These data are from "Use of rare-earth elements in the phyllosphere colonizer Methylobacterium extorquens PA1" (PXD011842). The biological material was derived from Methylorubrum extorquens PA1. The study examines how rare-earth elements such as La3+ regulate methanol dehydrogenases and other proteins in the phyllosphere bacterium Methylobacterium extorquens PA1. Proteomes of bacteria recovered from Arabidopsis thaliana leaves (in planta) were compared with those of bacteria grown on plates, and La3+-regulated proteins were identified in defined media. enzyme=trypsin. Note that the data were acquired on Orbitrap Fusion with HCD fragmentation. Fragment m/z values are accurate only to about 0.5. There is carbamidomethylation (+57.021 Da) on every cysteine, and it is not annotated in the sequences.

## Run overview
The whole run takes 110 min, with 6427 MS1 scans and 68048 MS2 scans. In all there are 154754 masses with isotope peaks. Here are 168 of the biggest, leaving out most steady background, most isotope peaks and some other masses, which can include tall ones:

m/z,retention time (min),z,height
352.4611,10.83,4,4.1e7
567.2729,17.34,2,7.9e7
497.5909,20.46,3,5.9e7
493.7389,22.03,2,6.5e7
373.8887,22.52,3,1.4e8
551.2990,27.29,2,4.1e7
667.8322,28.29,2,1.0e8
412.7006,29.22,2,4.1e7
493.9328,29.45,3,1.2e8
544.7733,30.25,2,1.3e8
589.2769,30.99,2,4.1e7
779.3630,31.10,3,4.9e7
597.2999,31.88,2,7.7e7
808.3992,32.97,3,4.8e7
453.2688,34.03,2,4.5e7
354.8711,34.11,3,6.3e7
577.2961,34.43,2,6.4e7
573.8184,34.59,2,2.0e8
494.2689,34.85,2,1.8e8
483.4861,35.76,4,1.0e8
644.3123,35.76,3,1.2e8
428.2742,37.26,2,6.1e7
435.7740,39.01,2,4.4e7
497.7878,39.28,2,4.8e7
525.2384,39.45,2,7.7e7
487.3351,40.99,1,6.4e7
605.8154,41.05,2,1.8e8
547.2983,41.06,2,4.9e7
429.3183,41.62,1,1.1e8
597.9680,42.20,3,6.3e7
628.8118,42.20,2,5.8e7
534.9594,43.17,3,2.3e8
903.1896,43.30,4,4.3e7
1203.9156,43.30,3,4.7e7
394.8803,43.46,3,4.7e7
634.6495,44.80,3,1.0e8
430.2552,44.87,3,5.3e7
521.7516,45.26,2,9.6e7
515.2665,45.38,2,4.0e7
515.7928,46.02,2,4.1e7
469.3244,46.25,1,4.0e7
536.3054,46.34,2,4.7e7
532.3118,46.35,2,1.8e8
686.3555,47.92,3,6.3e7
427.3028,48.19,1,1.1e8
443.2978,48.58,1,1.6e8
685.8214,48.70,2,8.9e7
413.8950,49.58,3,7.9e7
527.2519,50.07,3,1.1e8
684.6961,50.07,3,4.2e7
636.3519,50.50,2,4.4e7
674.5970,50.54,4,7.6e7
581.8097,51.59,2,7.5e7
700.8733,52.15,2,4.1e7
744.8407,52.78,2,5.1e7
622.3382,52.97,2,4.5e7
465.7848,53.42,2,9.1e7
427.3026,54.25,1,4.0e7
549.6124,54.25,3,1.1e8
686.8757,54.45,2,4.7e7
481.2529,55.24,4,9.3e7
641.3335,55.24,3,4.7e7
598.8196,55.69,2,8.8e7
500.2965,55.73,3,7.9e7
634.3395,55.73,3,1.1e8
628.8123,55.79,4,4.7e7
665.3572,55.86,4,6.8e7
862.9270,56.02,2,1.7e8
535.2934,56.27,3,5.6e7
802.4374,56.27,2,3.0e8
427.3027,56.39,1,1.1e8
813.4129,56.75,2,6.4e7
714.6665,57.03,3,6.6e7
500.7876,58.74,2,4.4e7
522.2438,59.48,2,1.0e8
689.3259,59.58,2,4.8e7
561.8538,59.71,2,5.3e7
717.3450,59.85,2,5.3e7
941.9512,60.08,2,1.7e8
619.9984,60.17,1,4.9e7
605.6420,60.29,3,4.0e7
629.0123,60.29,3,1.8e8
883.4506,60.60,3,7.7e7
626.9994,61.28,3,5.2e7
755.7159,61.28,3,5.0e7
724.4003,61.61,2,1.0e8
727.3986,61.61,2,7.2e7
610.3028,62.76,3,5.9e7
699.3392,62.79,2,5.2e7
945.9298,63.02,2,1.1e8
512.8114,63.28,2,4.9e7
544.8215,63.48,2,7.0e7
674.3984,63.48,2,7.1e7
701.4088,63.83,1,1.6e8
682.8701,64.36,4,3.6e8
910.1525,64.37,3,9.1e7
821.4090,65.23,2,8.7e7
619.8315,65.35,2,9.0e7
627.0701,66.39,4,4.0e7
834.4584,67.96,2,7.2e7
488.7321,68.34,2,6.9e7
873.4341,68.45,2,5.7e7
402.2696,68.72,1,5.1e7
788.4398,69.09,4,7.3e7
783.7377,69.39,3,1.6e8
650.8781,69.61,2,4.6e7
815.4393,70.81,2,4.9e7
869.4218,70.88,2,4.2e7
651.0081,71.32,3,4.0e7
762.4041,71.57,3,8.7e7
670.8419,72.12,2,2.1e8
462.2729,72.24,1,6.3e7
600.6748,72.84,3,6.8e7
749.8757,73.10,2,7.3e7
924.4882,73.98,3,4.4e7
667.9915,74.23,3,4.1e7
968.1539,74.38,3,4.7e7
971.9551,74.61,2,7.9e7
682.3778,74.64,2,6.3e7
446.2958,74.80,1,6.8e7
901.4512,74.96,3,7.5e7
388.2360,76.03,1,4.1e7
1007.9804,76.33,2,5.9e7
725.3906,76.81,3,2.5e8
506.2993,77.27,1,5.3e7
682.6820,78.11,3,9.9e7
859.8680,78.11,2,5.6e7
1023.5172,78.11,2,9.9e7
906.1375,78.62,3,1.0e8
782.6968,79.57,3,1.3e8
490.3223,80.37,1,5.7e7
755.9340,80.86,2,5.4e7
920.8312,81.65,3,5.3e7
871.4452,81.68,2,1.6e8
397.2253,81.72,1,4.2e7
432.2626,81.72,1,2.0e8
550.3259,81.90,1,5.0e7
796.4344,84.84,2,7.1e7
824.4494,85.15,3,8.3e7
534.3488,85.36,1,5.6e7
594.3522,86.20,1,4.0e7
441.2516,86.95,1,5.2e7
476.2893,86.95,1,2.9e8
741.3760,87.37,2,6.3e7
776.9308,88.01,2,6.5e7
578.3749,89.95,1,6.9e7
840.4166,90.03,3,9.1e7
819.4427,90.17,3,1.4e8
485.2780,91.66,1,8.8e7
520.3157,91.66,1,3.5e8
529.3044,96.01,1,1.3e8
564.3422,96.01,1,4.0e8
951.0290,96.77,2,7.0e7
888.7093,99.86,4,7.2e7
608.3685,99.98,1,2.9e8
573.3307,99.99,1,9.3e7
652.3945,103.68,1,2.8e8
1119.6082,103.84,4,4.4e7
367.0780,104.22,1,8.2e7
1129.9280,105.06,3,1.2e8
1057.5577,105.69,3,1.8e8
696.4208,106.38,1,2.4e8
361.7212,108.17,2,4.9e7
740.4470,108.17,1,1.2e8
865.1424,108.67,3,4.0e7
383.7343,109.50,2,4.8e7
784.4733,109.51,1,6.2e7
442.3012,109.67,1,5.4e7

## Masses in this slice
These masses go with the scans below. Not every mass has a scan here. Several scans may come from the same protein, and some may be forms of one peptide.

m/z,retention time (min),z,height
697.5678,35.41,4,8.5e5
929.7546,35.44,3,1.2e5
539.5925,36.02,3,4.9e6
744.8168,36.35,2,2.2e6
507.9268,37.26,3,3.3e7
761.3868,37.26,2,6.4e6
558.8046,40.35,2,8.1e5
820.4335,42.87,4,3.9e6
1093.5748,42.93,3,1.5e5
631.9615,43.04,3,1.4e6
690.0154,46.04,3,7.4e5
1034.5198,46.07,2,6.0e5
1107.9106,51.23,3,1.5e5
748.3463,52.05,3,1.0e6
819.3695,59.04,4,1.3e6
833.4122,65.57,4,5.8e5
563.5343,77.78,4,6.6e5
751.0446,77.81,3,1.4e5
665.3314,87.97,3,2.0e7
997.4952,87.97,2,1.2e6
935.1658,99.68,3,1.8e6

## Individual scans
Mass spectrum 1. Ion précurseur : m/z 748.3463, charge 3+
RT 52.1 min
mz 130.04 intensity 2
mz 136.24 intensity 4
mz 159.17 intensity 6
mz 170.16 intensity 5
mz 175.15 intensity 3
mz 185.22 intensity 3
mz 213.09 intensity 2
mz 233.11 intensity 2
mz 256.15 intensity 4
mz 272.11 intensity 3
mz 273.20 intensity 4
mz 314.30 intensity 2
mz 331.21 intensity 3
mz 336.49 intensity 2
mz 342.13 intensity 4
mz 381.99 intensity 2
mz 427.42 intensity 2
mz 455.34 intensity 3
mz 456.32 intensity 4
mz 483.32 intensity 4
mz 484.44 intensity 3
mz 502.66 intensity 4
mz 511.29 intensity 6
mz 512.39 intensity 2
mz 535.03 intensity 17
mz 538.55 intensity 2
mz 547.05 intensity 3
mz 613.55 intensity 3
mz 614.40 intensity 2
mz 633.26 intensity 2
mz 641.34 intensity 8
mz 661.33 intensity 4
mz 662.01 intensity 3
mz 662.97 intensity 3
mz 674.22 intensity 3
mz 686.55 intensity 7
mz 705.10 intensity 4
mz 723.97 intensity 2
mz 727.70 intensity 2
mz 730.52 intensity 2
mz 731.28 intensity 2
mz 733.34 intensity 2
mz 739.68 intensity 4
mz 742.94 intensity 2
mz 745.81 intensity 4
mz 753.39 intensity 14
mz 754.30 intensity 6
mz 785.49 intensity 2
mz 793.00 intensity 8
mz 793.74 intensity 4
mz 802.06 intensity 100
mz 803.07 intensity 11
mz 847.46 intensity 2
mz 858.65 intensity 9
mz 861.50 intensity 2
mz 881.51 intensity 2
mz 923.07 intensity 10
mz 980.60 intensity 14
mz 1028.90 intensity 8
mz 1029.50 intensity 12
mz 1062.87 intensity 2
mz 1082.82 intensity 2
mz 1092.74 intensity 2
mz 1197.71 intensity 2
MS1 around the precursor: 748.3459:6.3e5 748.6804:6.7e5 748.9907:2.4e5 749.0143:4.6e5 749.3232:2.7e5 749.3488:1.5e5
Candidates, best first:
1. WPDELPPSGGDRFGGGGSAGGNR | 0.99
Source protein: Putative transcriptional regulator, cold shock protein (TK0001_2794, A0A1P8QSU0, Methylorubrum extorquens)
Matched peaks:
  175.15 y1
  256.15 a2
  456.32 y5-H2O
  535.03 y18+++
  547.05 y12++
  641.34 b5
  661.33 y15++
  705.10 y16++
  753.39 y17++
  802.06 y18++
  858.65 y19++
  923.07 y20++
  980.60 y21++
  1028.90 y22++

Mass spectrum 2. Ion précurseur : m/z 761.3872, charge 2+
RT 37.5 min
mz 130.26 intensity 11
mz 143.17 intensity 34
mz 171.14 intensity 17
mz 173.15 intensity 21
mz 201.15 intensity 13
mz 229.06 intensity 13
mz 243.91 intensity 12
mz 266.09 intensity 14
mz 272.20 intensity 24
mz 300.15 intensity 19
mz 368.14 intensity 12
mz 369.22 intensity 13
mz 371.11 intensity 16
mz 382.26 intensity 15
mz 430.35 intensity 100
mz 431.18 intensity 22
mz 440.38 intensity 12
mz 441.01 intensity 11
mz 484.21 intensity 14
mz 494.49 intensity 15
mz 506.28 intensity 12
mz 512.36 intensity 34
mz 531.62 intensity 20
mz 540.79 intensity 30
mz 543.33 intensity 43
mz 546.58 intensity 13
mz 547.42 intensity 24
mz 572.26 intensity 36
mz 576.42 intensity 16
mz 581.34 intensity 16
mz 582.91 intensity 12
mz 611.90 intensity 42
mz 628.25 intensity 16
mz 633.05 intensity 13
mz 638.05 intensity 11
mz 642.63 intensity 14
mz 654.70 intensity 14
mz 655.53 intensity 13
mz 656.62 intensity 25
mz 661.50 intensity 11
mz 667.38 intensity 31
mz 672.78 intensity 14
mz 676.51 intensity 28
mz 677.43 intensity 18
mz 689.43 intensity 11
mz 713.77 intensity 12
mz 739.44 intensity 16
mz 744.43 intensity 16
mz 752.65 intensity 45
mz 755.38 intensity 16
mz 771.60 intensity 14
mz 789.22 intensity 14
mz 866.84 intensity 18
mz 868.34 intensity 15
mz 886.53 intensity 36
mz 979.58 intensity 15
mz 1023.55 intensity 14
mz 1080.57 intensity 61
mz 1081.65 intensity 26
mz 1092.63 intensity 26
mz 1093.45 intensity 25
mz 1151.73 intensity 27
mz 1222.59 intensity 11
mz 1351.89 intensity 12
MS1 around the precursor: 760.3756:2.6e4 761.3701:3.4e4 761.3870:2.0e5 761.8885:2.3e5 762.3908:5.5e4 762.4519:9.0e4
Candidates, best first:
1. AVEAAGHDDLLPGTR | 0.99
Source protein: Putative transcriptional regulator, cold shock protein (TK0001_2794, A0A1P8QSU0, Methylorubrum extorquens)
Matched peaks:
  143.17 a2
  171.14 b2
  272.20 a3
  300.15 b3
  371.11 b4
  430.35 y4
  431.18 y4 M+1
  512.36 y9++
  540.79 y10++
  543.33 y5
  576.42 y11++
  611.90 y12++
  656.62 y6
  676.51 y13++
  752.65 p-H2O++
  771.60 y7
  886.53 y8
  979.58 b10
  1023.55 y9
  1080.57 y10
  1081.65 y10 M+1
  1092.63 b11
  1151.73 y11
  1222.59 y12
  1351.89 y13

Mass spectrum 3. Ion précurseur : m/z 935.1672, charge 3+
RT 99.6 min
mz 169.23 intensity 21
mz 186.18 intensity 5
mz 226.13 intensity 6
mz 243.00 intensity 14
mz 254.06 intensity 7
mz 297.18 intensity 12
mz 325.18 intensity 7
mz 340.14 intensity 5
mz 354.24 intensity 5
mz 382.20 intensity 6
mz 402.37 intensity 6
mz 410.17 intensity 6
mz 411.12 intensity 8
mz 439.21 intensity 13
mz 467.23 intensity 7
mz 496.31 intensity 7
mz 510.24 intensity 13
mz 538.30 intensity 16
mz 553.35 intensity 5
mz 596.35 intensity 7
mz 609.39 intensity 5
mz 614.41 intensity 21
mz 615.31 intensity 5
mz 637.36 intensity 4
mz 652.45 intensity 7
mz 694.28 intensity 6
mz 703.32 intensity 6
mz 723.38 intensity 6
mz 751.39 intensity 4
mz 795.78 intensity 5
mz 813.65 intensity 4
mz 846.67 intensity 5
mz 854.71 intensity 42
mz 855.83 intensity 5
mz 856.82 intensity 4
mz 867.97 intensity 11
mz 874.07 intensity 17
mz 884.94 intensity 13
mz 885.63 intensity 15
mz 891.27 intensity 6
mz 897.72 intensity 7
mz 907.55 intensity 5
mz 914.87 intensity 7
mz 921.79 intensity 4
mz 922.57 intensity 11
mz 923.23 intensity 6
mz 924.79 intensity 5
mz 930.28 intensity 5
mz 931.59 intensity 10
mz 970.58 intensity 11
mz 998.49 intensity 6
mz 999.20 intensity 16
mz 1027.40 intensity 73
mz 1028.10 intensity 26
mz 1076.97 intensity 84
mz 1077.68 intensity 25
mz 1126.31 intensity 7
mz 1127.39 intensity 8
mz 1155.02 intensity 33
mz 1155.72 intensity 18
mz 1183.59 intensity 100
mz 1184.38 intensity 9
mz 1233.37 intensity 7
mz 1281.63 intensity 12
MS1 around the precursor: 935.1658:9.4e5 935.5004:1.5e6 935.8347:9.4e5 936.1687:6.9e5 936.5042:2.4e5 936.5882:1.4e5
Candidates, best first: no peptide assigned

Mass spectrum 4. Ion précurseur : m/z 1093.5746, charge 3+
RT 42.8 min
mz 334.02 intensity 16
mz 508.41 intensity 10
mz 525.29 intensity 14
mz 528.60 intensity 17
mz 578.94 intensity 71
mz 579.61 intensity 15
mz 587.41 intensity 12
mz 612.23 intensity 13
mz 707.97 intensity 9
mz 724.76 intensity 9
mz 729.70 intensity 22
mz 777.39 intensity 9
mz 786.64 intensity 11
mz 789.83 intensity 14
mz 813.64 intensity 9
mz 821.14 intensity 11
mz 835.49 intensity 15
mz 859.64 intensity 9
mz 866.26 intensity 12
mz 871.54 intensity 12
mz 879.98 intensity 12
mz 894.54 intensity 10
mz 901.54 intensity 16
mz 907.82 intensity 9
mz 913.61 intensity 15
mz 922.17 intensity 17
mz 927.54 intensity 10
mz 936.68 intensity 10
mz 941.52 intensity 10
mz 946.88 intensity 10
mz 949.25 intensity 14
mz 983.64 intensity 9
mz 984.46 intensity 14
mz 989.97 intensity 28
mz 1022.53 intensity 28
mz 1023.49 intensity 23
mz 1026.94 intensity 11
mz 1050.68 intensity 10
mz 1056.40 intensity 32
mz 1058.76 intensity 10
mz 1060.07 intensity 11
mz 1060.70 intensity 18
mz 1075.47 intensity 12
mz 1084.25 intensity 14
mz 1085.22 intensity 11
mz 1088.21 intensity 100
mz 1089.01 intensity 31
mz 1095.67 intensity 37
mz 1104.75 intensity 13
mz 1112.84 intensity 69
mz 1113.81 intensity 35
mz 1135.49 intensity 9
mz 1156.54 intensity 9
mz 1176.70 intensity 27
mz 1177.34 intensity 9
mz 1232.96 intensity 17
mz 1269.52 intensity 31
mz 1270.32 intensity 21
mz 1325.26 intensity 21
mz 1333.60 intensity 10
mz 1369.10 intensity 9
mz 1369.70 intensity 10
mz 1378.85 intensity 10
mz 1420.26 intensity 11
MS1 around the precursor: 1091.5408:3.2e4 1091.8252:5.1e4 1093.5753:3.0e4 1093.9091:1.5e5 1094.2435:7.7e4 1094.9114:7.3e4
Candidates, best first:
1. LTVQTAQGQKGPQVTAVNSVDTSTAEAAPPRR | 0.90
Source protein: Putative transcriptional regulator, cold shock protein (TK0001_2794, A0A1P8QSU0, Methylorubrum extorquens)
Matched peaks:
  525.29 y4
  528.60 b10++ or y10++
  578.94 y11++
  786.64 y15++
  871.54 y17++
  922.17 y18++
  927.54 b9
  1022.53 y30+++
  1084.25 y21++
  1095.67 b11-NH3
  1112.84 y22++ or b22++
  1156.54 y11
  1176.70 y23++
  1269.52 y25++

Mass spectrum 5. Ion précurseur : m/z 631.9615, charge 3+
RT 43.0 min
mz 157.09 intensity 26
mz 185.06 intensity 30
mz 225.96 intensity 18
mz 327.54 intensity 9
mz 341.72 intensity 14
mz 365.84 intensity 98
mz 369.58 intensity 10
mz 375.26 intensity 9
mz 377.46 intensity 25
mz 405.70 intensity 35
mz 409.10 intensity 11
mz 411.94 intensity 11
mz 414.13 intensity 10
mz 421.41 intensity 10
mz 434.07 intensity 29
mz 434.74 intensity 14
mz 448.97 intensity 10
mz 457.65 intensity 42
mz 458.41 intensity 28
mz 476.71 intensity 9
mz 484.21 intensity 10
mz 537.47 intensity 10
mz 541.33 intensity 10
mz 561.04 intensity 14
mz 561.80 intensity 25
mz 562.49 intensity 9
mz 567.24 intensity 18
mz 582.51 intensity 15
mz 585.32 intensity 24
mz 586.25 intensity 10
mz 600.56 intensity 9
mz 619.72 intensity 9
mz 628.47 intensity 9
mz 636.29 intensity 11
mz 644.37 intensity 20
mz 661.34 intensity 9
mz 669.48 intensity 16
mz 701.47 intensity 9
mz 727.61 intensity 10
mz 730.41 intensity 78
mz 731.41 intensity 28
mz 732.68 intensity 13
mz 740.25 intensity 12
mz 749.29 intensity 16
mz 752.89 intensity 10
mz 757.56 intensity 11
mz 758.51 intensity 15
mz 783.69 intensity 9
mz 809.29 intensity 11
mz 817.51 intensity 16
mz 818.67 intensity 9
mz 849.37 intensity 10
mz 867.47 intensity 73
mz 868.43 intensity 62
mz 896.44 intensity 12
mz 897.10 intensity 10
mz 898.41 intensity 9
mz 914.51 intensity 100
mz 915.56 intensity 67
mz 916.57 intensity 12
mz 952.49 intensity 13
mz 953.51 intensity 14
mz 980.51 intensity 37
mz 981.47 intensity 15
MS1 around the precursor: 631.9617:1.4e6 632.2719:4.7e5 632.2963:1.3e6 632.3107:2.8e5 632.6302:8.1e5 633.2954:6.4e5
Candidates, best first:
1. HDACTPAGGLPSPACNLR | 0.99
Source protein: Phospholipase A2 domain-containing protein (KEC54_00230, A0AAX3WFE0, Methylorubrum extorquens)
Matched peaks:
  341.72 b6++
  365.84 y6++
  377.46 b7++
  405.70 b8++
  484.21 b4
  562.49 y4 or y11-H2O++
  567.24 b5-H2O
  585.32 b5
  586.25 b5 M+1
  730.41 y6
  731.41 y6 M+1
  817.51 y7
  818.67 y7 M+1
  849.37 b9-H2O
  867.47 b9
  914.51 y8
  915.56 y8 M+1
  980.51 b10
  981.47 b10 M+1

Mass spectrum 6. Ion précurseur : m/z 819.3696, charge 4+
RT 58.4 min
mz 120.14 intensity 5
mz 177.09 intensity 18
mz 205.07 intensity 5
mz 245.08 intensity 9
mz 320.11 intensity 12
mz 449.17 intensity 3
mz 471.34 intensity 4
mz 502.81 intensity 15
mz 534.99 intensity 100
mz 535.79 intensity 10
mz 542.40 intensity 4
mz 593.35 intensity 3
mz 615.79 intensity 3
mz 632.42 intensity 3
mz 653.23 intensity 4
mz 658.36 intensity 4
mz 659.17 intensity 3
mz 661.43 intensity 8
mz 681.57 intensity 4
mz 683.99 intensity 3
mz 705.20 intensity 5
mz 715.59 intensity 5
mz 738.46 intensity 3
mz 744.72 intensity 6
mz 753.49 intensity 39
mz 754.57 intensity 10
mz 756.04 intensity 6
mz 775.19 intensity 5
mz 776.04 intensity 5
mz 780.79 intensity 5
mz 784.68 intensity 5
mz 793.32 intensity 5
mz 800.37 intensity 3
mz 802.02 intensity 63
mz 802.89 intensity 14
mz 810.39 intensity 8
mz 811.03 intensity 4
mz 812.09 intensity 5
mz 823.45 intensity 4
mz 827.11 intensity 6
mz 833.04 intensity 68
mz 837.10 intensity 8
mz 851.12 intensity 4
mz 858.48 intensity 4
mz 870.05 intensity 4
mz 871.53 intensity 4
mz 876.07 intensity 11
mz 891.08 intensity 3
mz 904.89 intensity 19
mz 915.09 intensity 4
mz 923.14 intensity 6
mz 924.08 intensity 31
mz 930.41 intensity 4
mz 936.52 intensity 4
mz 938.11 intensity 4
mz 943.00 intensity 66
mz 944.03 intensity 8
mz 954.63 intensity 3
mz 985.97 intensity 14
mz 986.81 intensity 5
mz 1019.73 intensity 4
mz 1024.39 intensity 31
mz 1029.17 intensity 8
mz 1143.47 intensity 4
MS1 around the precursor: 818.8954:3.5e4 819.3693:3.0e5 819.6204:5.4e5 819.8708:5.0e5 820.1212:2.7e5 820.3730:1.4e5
Against scan 1, the neutral mass is about 1031.43 Da heavier. Recurring here: that scan's y15++, y17++, y18++, y18+++, y20++ and y22++.
Candidates, best first:
1. GFDEGGSEPRWPDELPPSGGDRFGGGGSAGGNR | 0.99
Source protein: Putative transcriptional regulator, cold shock protein (TK0001_2794, A0A1P8QSU0, Methylorubrum extorquens)
Matched peaks:
  120.14 immonium F
  177.09 a2
  205.07 b2
  320.11 b3
  449.17 b4
  502.81 y17+++
  534.99 y18+++
  661.43 y15++
  753.49 y17++
  802.02 y18++
  833.04 y25+++
  837.10 b15++
  876.07 y26+++ or b9
  904.89 y27+++
  923.14 y20++
  924.08 y28+++
  936.52 y11
  943.00 y29+++
  985.97 y30+++
  1024.39 y31+++
  1029.17 y22++

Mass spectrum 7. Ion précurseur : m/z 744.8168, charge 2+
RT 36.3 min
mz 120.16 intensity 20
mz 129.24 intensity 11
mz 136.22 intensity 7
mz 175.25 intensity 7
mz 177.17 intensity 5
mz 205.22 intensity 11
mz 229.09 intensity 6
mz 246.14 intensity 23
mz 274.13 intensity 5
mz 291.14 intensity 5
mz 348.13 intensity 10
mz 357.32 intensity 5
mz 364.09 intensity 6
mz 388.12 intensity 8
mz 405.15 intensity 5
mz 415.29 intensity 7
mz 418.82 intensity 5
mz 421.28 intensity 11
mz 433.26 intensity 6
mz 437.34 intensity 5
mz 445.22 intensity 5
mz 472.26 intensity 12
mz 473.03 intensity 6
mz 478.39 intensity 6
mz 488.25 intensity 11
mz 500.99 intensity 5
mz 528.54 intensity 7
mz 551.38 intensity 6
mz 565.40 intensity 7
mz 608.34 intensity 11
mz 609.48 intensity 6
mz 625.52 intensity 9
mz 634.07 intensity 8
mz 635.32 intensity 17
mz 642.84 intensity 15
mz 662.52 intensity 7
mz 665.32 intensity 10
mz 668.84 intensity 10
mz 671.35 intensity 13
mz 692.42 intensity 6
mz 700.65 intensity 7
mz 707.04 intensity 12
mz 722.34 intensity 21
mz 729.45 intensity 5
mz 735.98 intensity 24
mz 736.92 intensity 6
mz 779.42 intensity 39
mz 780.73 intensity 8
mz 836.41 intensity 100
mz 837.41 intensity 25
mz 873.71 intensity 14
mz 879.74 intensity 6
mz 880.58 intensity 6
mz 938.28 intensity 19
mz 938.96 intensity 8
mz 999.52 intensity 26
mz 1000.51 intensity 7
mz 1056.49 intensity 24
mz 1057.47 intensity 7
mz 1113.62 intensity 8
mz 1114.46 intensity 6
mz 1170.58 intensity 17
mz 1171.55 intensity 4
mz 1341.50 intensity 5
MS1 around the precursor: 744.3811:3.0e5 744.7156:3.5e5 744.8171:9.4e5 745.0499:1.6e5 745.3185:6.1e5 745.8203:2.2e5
Candidates, best first:
1. FGGGGGGYGGGGGGGFDR | 0.99
Source protein: Putative transcriptional regulator, cold shock protein (TK0001_2794, A0A1P8QSU0, Methylorubrum extorquens)
Matched peaks:
  136.22 immonium Y
  175.25 y1
  177.17 a2
  205.22 b2
  291.14 a4
  348.13 a5
  405.15 a6
  415.29 b6-H2O
  418.82 y10++
  433.26 b6
  437.34 y3
  472.26 b7-H2O
  551.38 y5
  608.34 y6
  609.48 y6 M+1
  635.32 b8-H2O
  642.84 y16++
  665.32 y7
  671.35 y17++
  692.42 b9-H2O
  722.34 y8
  735.98 p-H2O++
  779.42 y9
  836.41 y10
  837.41 y10 M+1
  938.28 b13
  999.52 y11
  1000.51 y11 M+1
  1056.49 y12
  1057.47 y12 M+1
  1113.62 y13
  1114.46 y13 M+1
  1170.58 y14
  1341.50 y17

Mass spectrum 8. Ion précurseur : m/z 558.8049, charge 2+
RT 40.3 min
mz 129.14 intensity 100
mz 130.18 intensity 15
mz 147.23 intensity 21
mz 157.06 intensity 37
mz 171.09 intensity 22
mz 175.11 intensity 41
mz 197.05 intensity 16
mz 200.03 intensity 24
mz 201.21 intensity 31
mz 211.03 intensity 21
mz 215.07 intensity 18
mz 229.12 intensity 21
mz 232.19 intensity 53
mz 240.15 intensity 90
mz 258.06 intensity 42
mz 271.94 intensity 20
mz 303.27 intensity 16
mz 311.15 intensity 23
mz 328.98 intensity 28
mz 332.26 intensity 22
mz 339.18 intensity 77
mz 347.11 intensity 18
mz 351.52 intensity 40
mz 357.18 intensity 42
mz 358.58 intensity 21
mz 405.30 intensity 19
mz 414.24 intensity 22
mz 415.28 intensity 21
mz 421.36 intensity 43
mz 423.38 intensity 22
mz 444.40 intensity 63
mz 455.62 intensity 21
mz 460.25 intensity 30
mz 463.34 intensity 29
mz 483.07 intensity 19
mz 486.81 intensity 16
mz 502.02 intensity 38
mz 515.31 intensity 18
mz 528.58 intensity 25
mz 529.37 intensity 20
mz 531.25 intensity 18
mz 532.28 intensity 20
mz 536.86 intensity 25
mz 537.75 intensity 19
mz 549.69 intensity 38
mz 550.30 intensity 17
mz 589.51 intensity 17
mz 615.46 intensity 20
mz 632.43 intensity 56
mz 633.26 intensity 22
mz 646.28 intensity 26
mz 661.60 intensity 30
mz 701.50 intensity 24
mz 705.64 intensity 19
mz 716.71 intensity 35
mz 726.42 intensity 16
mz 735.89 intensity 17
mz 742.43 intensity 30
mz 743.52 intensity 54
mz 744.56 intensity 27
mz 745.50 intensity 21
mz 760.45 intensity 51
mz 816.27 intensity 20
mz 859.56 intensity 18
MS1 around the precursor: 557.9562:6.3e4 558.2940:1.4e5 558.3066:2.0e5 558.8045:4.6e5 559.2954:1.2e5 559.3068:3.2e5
Candidates, best first:
1. [Carbamyl]-LTVQTAQGQK | 0.80
Source protein: Putative transcriptional regulator, cold shock protein (TK0001_2794, A0A1P8QSU0, Methylorubrum extorquens), if the peptide is right
Matched peaks:
  129.14 a1 or y1-H2O
  147.23 y1
  157.06 b1
  240.15 b2-H2O
  258.06 b2
  332.26 y3
  339.18 b3-H2O
  357.18 b3
  460.25 y4
  531.25 y5
  549.69 p-H2O++
  632.43 y6
  633.26 y6 M+1
  760.45 y7
  859.56 y8

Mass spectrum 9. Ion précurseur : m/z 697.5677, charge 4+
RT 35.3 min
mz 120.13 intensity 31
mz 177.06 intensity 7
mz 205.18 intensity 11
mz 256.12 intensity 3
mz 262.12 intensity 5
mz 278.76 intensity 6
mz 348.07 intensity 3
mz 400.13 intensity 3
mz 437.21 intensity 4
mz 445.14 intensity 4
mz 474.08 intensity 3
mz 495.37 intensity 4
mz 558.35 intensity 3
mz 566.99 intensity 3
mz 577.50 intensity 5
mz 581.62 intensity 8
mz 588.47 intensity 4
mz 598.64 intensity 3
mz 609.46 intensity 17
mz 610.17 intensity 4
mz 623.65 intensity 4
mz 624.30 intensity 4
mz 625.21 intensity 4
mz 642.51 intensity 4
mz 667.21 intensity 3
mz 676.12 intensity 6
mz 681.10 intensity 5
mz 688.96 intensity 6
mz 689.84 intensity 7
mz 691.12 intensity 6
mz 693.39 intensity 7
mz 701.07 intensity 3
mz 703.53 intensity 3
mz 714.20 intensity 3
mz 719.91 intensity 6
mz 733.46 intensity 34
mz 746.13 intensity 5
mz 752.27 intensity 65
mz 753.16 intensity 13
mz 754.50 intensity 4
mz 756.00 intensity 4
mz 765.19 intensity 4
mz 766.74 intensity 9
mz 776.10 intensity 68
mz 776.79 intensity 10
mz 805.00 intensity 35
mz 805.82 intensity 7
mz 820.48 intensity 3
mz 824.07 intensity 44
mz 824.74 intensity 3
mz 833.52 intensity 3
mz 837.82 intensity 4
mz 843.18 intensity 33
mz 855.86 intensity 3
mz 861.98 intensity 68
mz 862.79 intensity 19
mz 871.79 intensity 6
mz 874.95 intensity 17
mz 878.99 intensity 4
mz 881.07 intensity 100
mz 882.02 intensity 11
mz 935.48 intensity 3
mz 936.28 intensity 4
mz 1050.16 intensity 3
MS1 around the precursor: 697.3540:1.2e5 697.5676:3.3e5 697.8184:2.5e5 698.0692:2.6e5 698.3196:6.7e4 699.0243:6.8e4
Candidates, best first:
1. FGGGGSAGGNRFGGGGGGYGGGGGGGFDRGPAR | 0.99
Source protein: Putative transcriptional regulator, cold shock protein (TK0001_2794, A0A1P8QSU0, Methylorubrum extorquens)
Matched peaks:
  120.13 immonium F
  177.06 a2
  205.18 b2
  262.12 b3
  400.13 y4
  445.14 b6-H2O
  609.46 y14++
  733.46 y25+++
  752.27 y26+++
  776.10 y27+++ or y18++
  805.00 y19++ or y28+++
  824.07 y29+++
  833.52 y20++
  843.18 b21++
  861.98 y21++ or y31+++
  874.95 y32-H2O+++
  881.07 y32+++
  935.48 y22++

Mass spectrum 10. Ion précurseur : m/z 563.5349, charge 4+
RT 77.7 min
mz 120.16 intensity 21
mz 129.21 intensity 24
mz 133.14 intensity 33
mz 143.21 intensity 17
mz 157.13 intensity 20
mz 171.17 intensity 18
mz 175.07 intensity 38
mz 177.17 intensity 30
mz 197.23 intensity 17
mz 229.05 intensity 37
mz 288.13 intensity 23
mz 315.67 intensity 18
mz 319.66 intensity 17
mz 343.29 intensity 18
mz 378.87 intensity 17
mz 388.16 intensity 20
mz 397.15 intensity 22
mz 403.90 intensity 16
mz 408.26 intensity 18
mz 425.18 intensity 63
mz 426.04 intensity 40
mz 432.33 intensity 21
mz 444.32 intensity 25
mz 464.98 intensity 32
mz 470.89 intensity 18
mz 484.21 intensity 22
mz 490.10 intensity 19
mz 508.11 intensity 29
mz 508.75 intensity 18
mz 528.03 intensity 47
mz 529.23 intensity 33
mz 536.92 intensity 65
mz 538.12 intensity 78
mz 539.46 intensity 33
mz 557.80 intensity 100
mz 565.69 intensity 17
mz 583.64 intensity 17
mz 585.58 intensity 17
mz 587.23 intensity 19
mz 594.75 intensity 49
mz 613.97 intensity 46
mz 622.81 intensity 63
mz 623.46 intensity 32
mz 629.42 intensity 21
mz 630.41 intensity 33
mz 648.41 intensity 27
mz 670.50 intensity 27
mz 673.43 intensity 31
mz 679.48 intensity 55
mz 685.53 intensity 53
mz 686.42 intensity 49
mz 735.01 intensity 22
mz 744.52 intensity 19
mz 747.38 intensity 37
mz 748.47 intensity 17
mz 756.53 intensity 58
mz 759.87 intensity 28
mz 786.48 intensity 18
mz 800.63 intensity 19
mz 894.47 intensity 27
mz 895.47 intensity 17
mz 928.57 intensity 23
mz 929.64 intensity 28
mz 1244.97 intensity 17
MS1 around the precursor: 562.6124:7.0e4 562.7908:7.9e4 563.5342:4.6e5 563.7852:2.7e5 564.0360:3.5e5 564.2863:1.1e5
Candidates, best first:
1. EKGFGFVELGDGSGDAFLHIR | 0.99
Source protein: Putative transcriptional regulator, cold shock protein (TK0001_2794, A0A1P8QSU0, Methylorubrum extorquens)
Matched peaks:
  120.16 immonium F
  157.13 y1-H2O
  175.07 y1
  288.13 y2
  343.29 y5++
  378.87 y6++
  408.26 y3-NH3
  425.18 y3
  444.32 b4-H2O
  464.98 y8++
  536.92 y10++
  538.12 y4
  594.75 y11++
  622.81 y12++
  648.41 b6-H2O
  670.50 y13-H2O++
  679.48 y13++
  685.53 y5
  735.01 y14-H2O++
  747.38 b7-H2O
  756.53 y6
  894.47 b8
  928.57 y8

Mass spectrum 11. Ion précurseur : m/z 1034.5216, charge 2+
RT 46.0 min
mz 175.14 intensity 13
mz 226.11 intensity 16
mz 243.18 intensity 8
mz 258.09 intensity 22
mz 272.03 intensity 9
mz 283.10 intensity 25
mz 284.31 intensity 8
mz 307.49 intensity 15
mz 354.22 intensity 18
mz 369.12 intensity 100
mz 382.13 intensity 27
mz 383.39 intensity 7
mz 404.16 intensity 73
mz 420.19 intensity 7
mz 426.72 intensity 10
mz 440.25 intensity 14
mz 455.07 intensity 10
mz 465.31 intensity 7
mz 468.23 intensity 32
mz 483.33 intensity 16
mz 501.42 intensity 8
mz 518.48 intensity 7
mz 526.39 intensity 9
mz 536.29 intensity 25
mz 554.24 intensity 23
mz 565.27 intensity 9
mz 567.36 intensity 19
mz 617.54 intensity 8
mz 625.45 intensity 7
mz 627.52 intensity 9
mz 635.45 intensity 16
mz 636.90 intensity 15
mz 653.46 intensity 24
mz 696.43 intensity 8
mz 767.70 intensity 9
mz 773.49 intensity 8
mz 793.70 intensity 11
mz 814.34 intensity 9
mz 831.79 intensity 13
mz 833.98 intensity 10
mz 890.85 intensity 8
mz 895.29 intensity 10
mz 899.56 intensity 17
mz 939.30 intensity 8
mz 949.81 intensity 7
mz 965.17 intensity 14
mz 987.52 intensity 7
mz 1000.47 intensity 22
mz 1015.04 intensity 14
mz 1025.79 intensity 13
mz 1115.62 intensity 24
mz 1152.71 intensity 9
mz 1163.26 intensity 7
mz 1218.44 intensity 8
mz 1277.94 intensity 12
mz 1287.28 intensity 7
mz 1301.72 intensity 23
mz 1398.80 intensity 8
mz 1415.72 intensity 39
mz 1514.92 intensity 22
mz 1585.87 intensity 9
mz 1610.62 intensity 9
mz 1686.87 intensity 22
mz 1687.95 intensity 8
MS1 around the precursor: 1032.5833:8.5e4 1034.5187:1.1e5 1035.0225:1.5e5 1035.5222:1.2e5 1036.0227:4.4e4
Candidates, best first:
1. GPQVTAVNSVDTSTAEAAPPR | 0.99
Source protein: Putative transcriptional regulator, cold shock protein (TK0001_2794, A0A1P8QSU0, Methylorubrum extorquens)
Matched peaks:
  175.14 y1
  272.03 y2
  283.10 b3
  354.22 a4
  369.12 y3
  382.13 b4
  440.25 y4
  465.31 b5-H2O
  483.33 b5
  526.39 a6
  536.29 b6-H2O
  554.24 b6
  625.45 a7
  635.45 b7-H2O
  653.46 b7
  793.70 y16++
  899.56 y9
  1000.47 y10
  1025.79 p-H2O++
  1115.62 y11
  1152.71 b12-NH3
  1301.72 y13
  1398.80 y14-NH3
  1415.72 y14
  1514.92 y15
  1585.87 y16
  1686.87 y17
  1687.95 y17 M+1

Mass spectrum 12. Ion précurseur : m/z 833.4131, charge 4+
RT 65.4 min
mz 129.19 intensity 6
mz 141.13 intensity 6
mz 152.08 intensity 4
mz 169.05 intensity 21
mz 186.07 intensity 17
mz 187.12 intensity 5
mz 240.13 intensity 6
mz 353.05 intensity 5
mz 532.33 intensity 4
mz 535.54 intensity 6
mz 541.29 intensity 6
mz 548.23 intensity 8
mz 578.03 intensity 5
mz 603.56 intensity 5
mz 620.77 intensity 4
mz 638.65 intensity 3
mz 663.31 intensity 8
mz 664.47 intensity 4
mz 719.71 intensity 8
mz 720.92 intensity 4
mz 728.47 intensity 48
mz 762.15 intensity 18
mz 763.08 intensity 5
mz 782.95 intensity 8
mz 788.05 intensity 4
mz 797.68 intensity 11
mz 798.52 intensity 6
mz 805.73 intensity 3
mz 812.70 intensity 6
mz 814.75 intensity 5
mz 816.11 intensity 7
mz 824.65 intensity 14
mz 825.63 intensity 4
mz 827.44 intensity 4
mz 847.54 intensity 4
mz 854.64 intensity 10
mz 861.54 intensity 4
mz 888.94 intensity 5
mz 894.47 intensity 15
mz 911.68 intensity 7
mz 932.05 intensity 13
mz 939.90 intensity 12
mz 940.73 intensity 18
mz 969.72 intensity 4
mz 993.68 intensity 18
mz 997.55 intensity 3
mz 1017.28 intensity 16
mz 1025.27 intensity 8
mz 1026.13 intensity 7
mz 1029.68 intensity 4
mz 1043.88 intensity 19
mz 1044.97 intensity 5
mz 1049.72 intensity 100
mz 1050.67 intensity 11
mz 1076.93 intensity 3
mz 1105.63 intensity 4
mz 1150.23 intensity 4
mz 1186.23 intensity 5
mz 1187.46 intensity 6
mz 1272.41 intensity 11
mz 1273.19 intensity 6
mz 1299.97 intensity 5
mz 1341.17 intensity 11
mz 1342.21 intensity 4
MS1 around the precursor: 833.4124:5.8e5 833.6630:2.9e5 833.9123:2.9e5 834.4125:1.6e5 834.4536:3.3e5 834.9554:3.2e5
Candidates, best first:
1. GQPAALIHGNYCGLGNNAPRPPIDALDAACAR | 0.99
Source protein: Phospholipase A2 domain-containing protein (KEC54_00230, A0AAX3WFE0, Methylorubrum extorquens)
Matched peaks:
  169.05 b2-NH3
  186.07 b2
  548.23 y5
  663.31 y6
  664.47 y6 M+1
  762.15 y14++
  797.68 y15++
  827.44 b9-H2O
  847.54 y8
  854.64 y16++
  894.47 y25+++
  911.68 y17++
  932.05 y26+++
  939.90 y18++
  1025.27 y20++
  1272.41 y24++

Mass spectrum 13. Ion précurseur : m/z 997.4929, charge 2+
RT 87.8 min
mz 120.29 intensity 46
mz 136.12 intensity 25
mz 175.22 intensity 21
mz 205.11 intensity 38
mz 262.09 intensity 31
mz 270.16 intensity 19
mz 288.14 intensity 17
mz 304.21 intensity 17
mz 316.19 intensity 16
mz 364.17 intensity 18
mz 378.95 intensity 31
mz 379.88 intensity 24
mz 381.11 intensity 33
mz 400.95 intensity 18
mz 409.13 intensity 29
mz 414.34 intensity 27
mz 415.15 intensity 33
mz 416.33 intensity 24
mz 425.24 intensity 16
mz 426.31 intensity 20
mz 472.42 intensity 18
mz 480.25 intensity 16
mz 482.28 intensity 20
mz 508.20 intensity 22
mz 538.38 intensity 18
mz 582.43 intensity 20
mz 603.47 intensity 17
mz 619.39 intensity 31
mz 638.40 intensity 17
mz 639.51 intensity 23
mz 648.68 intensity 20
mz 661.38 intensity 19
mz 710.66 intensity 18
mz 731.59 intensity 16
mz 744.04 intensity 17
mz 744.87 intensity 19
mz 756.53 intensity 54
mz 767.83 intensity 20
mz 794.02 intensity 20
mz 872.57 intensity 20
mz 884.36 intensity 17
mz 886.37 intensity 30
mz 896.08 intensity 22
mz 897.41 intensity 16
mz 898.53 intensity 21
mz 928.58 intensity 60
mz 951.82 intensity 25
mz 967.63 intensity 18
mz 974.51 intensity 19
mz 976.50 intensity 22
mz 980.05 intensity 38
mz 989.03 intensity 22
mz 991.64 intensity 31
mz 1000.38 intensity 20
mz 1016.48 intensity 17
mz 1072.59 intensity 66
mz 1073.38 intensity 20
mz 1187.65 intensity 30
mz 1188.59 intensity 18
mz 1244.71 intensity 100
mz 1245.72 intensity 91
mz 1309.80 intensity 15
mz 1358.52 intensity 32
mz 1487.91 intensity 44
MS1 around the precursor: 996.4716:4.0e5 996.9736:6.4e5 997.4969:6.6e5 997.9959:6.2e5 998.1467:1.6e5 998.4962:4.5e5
Against scan 10, the neutral mass is about 257.14 Da lighter. Shared peaks include scan 10's y1, y2, y3, y4, y6 and y8.
Candidates, best first:
1. GFGFVELGDGSGDAFLHIR | 0.99
Source protein: Putative transcriptional regulator, cold shock protein (TK0001_2794, A0A1P8QSU0, Methylorubrum extorquens)
Matched peaks:
  120.29 immonium F
  175.22 y1
  205.11 b2
  262.09 b3
  270.16 y2-H2O
  288.14 y2
  409.13 b4
  425.24 y3
  480.25 a5
  508.20 b5 or y9++
  538.38 y4
  619.39 b6-H2O
  744.04 y14++
  756.53 y6
  928.58 y8
  1072.59 y10
  1187.65 y11
  1188.59 y11 M+1
  1244.71 y12
  1245.72 y12 M+1

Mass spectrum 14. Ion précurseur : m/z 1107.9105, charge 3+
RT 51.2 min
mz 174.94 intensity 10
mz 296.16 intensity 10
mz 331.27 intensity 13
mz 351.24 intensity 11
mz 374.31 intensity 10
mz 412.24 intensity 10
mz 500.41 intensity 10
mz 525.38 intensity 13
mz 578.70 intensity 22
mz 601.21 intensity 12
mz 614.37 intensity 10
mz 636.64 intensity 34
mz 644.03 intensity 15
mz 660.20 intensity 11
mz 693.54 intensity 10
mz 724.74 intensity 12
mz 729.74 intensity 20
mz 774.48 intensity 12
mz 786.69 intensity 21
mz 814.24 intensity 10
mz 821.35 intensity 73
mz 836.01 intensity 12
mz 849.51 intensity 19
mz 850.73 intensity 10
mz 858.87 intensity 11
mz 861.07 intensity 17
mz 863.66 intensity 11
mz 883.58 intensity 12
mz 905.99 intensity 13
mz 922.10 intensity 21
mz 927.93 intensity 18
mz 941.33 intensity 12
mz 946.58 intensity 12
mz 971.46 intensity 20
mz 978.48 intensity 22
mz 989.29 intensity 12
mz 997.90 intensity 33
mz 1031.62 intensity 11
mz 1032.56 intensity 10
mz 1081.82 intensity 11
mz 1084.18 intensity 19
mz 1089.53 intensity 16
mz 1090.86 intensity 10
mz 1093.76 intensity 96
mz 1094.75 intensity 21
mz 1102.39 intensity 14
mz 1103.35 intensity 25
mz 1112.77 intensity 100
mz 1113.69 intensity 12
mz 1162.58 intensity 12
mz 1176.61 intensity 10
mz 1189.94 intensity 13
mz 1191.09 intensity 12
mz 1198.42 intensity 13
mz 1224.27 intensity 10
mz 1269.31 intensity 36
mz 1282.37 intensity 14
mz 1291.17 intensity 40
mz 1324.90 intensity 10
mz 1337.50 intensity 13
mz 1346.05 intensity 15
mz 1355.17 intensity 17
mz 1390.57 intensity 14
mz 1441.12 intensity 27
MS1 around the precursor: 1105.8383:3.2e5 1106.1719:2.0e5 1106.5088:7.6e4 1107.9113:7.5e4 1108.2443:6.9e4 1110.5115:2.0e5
Candidates, best first:
1. LTVQTAQGQK[Carbamyl]GPQVTAVNSVDTSTAEAAPPRR | 0.35
Source protein: Putative transcriptional regulator, cold shock protein (TK0001_2794, A0A1P8QSU0, Methylorubrum extorquens), if the peptide is right
Matched peaks:
  174.94 y1
  296.16 b3-H2O
  331.27 y2
  525.38 y4
  614.37 b6
  636.64 y12++
  786.69 y15++
  836.01 y16++
  849.51 y8-H2O
  861.07 y25+++
  922.10 y18++
  971.46 y19++
  1112.77 y22++
  1198.42 y23++
  1441.12 y28++

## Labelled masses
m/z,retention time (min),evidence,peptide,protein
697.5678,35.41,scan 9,FGGGGSAGGNRFGGGGGGYGGGGGGGFDRGPAR,"Putative transcriptional regulator, cold shock protein (A0A1P8QSU0)"
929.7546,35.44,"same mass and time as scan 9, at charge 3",FGGGGSAGGNRFGGGGGGYGGGGGGGFDRGPAR,"Putative transcriptional regulator, cold shock protein (A0A1P8QSU0)"
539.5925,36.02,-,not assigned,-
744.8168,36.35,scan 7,FGGGGGGYGGGGGGGFDR,"Putative transcriptional regulator, cold shock protein (A0A1P8QSU0)"
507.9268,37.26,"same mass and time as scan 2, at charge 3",AVEAAGHDDLLPGTR,"Putative transcriptional regulator, cold shock protein (A0A1P8QSU0)"
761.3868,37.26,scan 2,AVEAAGHDDLLPGTR,"Putative transcriptional regulator, cold shock protein (A0A1P8QSU0)"
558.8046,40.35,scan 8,[Carbamyl]-LTVQTAQGQK (uncertain),"Putative transcriptional regulator, cold shock protein (A0A1P8QSU0), if the peptide is right"
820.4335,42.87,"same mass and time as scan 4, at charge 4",LTVQTAQGQKGPQVTAVNSVDTSTAEAAPPRR,"Putative transcriptional regulator, cold shock protein (A0A1P8QSU0)"
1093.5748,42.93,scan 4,LTVQTAQGQKGPQVTAVNSVDTSTAEAAPPRR,"Putative transcriptional regulator, cold shock protein (A0A1P8QSU0)"
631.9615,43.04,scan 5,HDACTPAGGLPSPACNLR,Phospholipase A2 domain-containing protein (A0AAX3WFE0)
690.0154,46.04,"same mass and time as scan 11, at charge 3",GPQVTAVNSVDTSTAEAAPPR,"Putative transcriptional regulator, cold shock protein (A0A1P8QSU0)"
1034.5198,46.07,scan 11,GPQVTAVNSVDTSTAEAAPPR,"Putative transcriptional regulator, cold shock protein (A0A1P8QSU0)"
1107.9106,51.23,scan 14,LTVQTAQGQK[Carbamyl]GPQVTAVNSVDTSTAEAAPPRR (only a guess),"Putative transcriptional regulator, cold shock protein (A0A1P8QSU0), if the peptide is right"
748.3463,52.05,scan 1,WPDELPPSGGDRFGGGGSAGGNR,"Putative transcriptional regulator, cold shock protein (A0A1P8QSU0)"
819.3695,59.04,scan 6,GFDEGGSEPRWPDELPPSGGDRFGGGGSAGGNR,"Putative transcriptional regulator, cold shock protein (A0A1P8QSU0)"
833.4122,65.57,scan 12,GQPAALIHGNYCGLGNNAPRPPIDALDAACAR,Phospholipase A2 domain-containing protein (A0AAX3WFE0)
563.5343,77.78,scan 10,EKGFGFVELGDGSGDAFLHIR,"Putative transcriptional regulator, cold shock protein (A0A1P8QSU0)"
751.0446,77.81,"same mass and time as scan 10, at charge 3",EKGFGFVELGDGSGDAFLHIR,"Putative transcriptional regulator, cold shock protein (A0A1P8QSU0)"
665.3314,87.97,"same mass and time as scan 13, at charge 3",GFGFVELGDGSGDAFLHIR,"Putative transcriptional regulator, cold shock protein (A0A1P8QSU0)"
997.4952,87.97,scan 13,GFGFVELGDGSGDAFLHIR,"Putative transcriptional regulator, cold shock protein (A0A1P8QSU0)"
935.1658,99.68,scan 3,not assigned,-

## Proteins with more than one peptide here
- Scans 1, 2, 4, 6, 7, 9, 10, 11 and 13: 9 peptides of Putative transcriptional regulator, cold shock protein (TK0001_2794, A0A1P8QSU0, Methylorubrum extorquens). These scans cover residues 14-68 and 88-155 of its 279 residues. Scans 8 and 14 may belong here too.
- Scans 5 and 12: 2 peptides of Phospholipase A2 domain-containing protein (KEC54_00230, A0AAX3WFE0, Methylorubrum extorquens). These scans cover residues 28-77 of its 143 residues.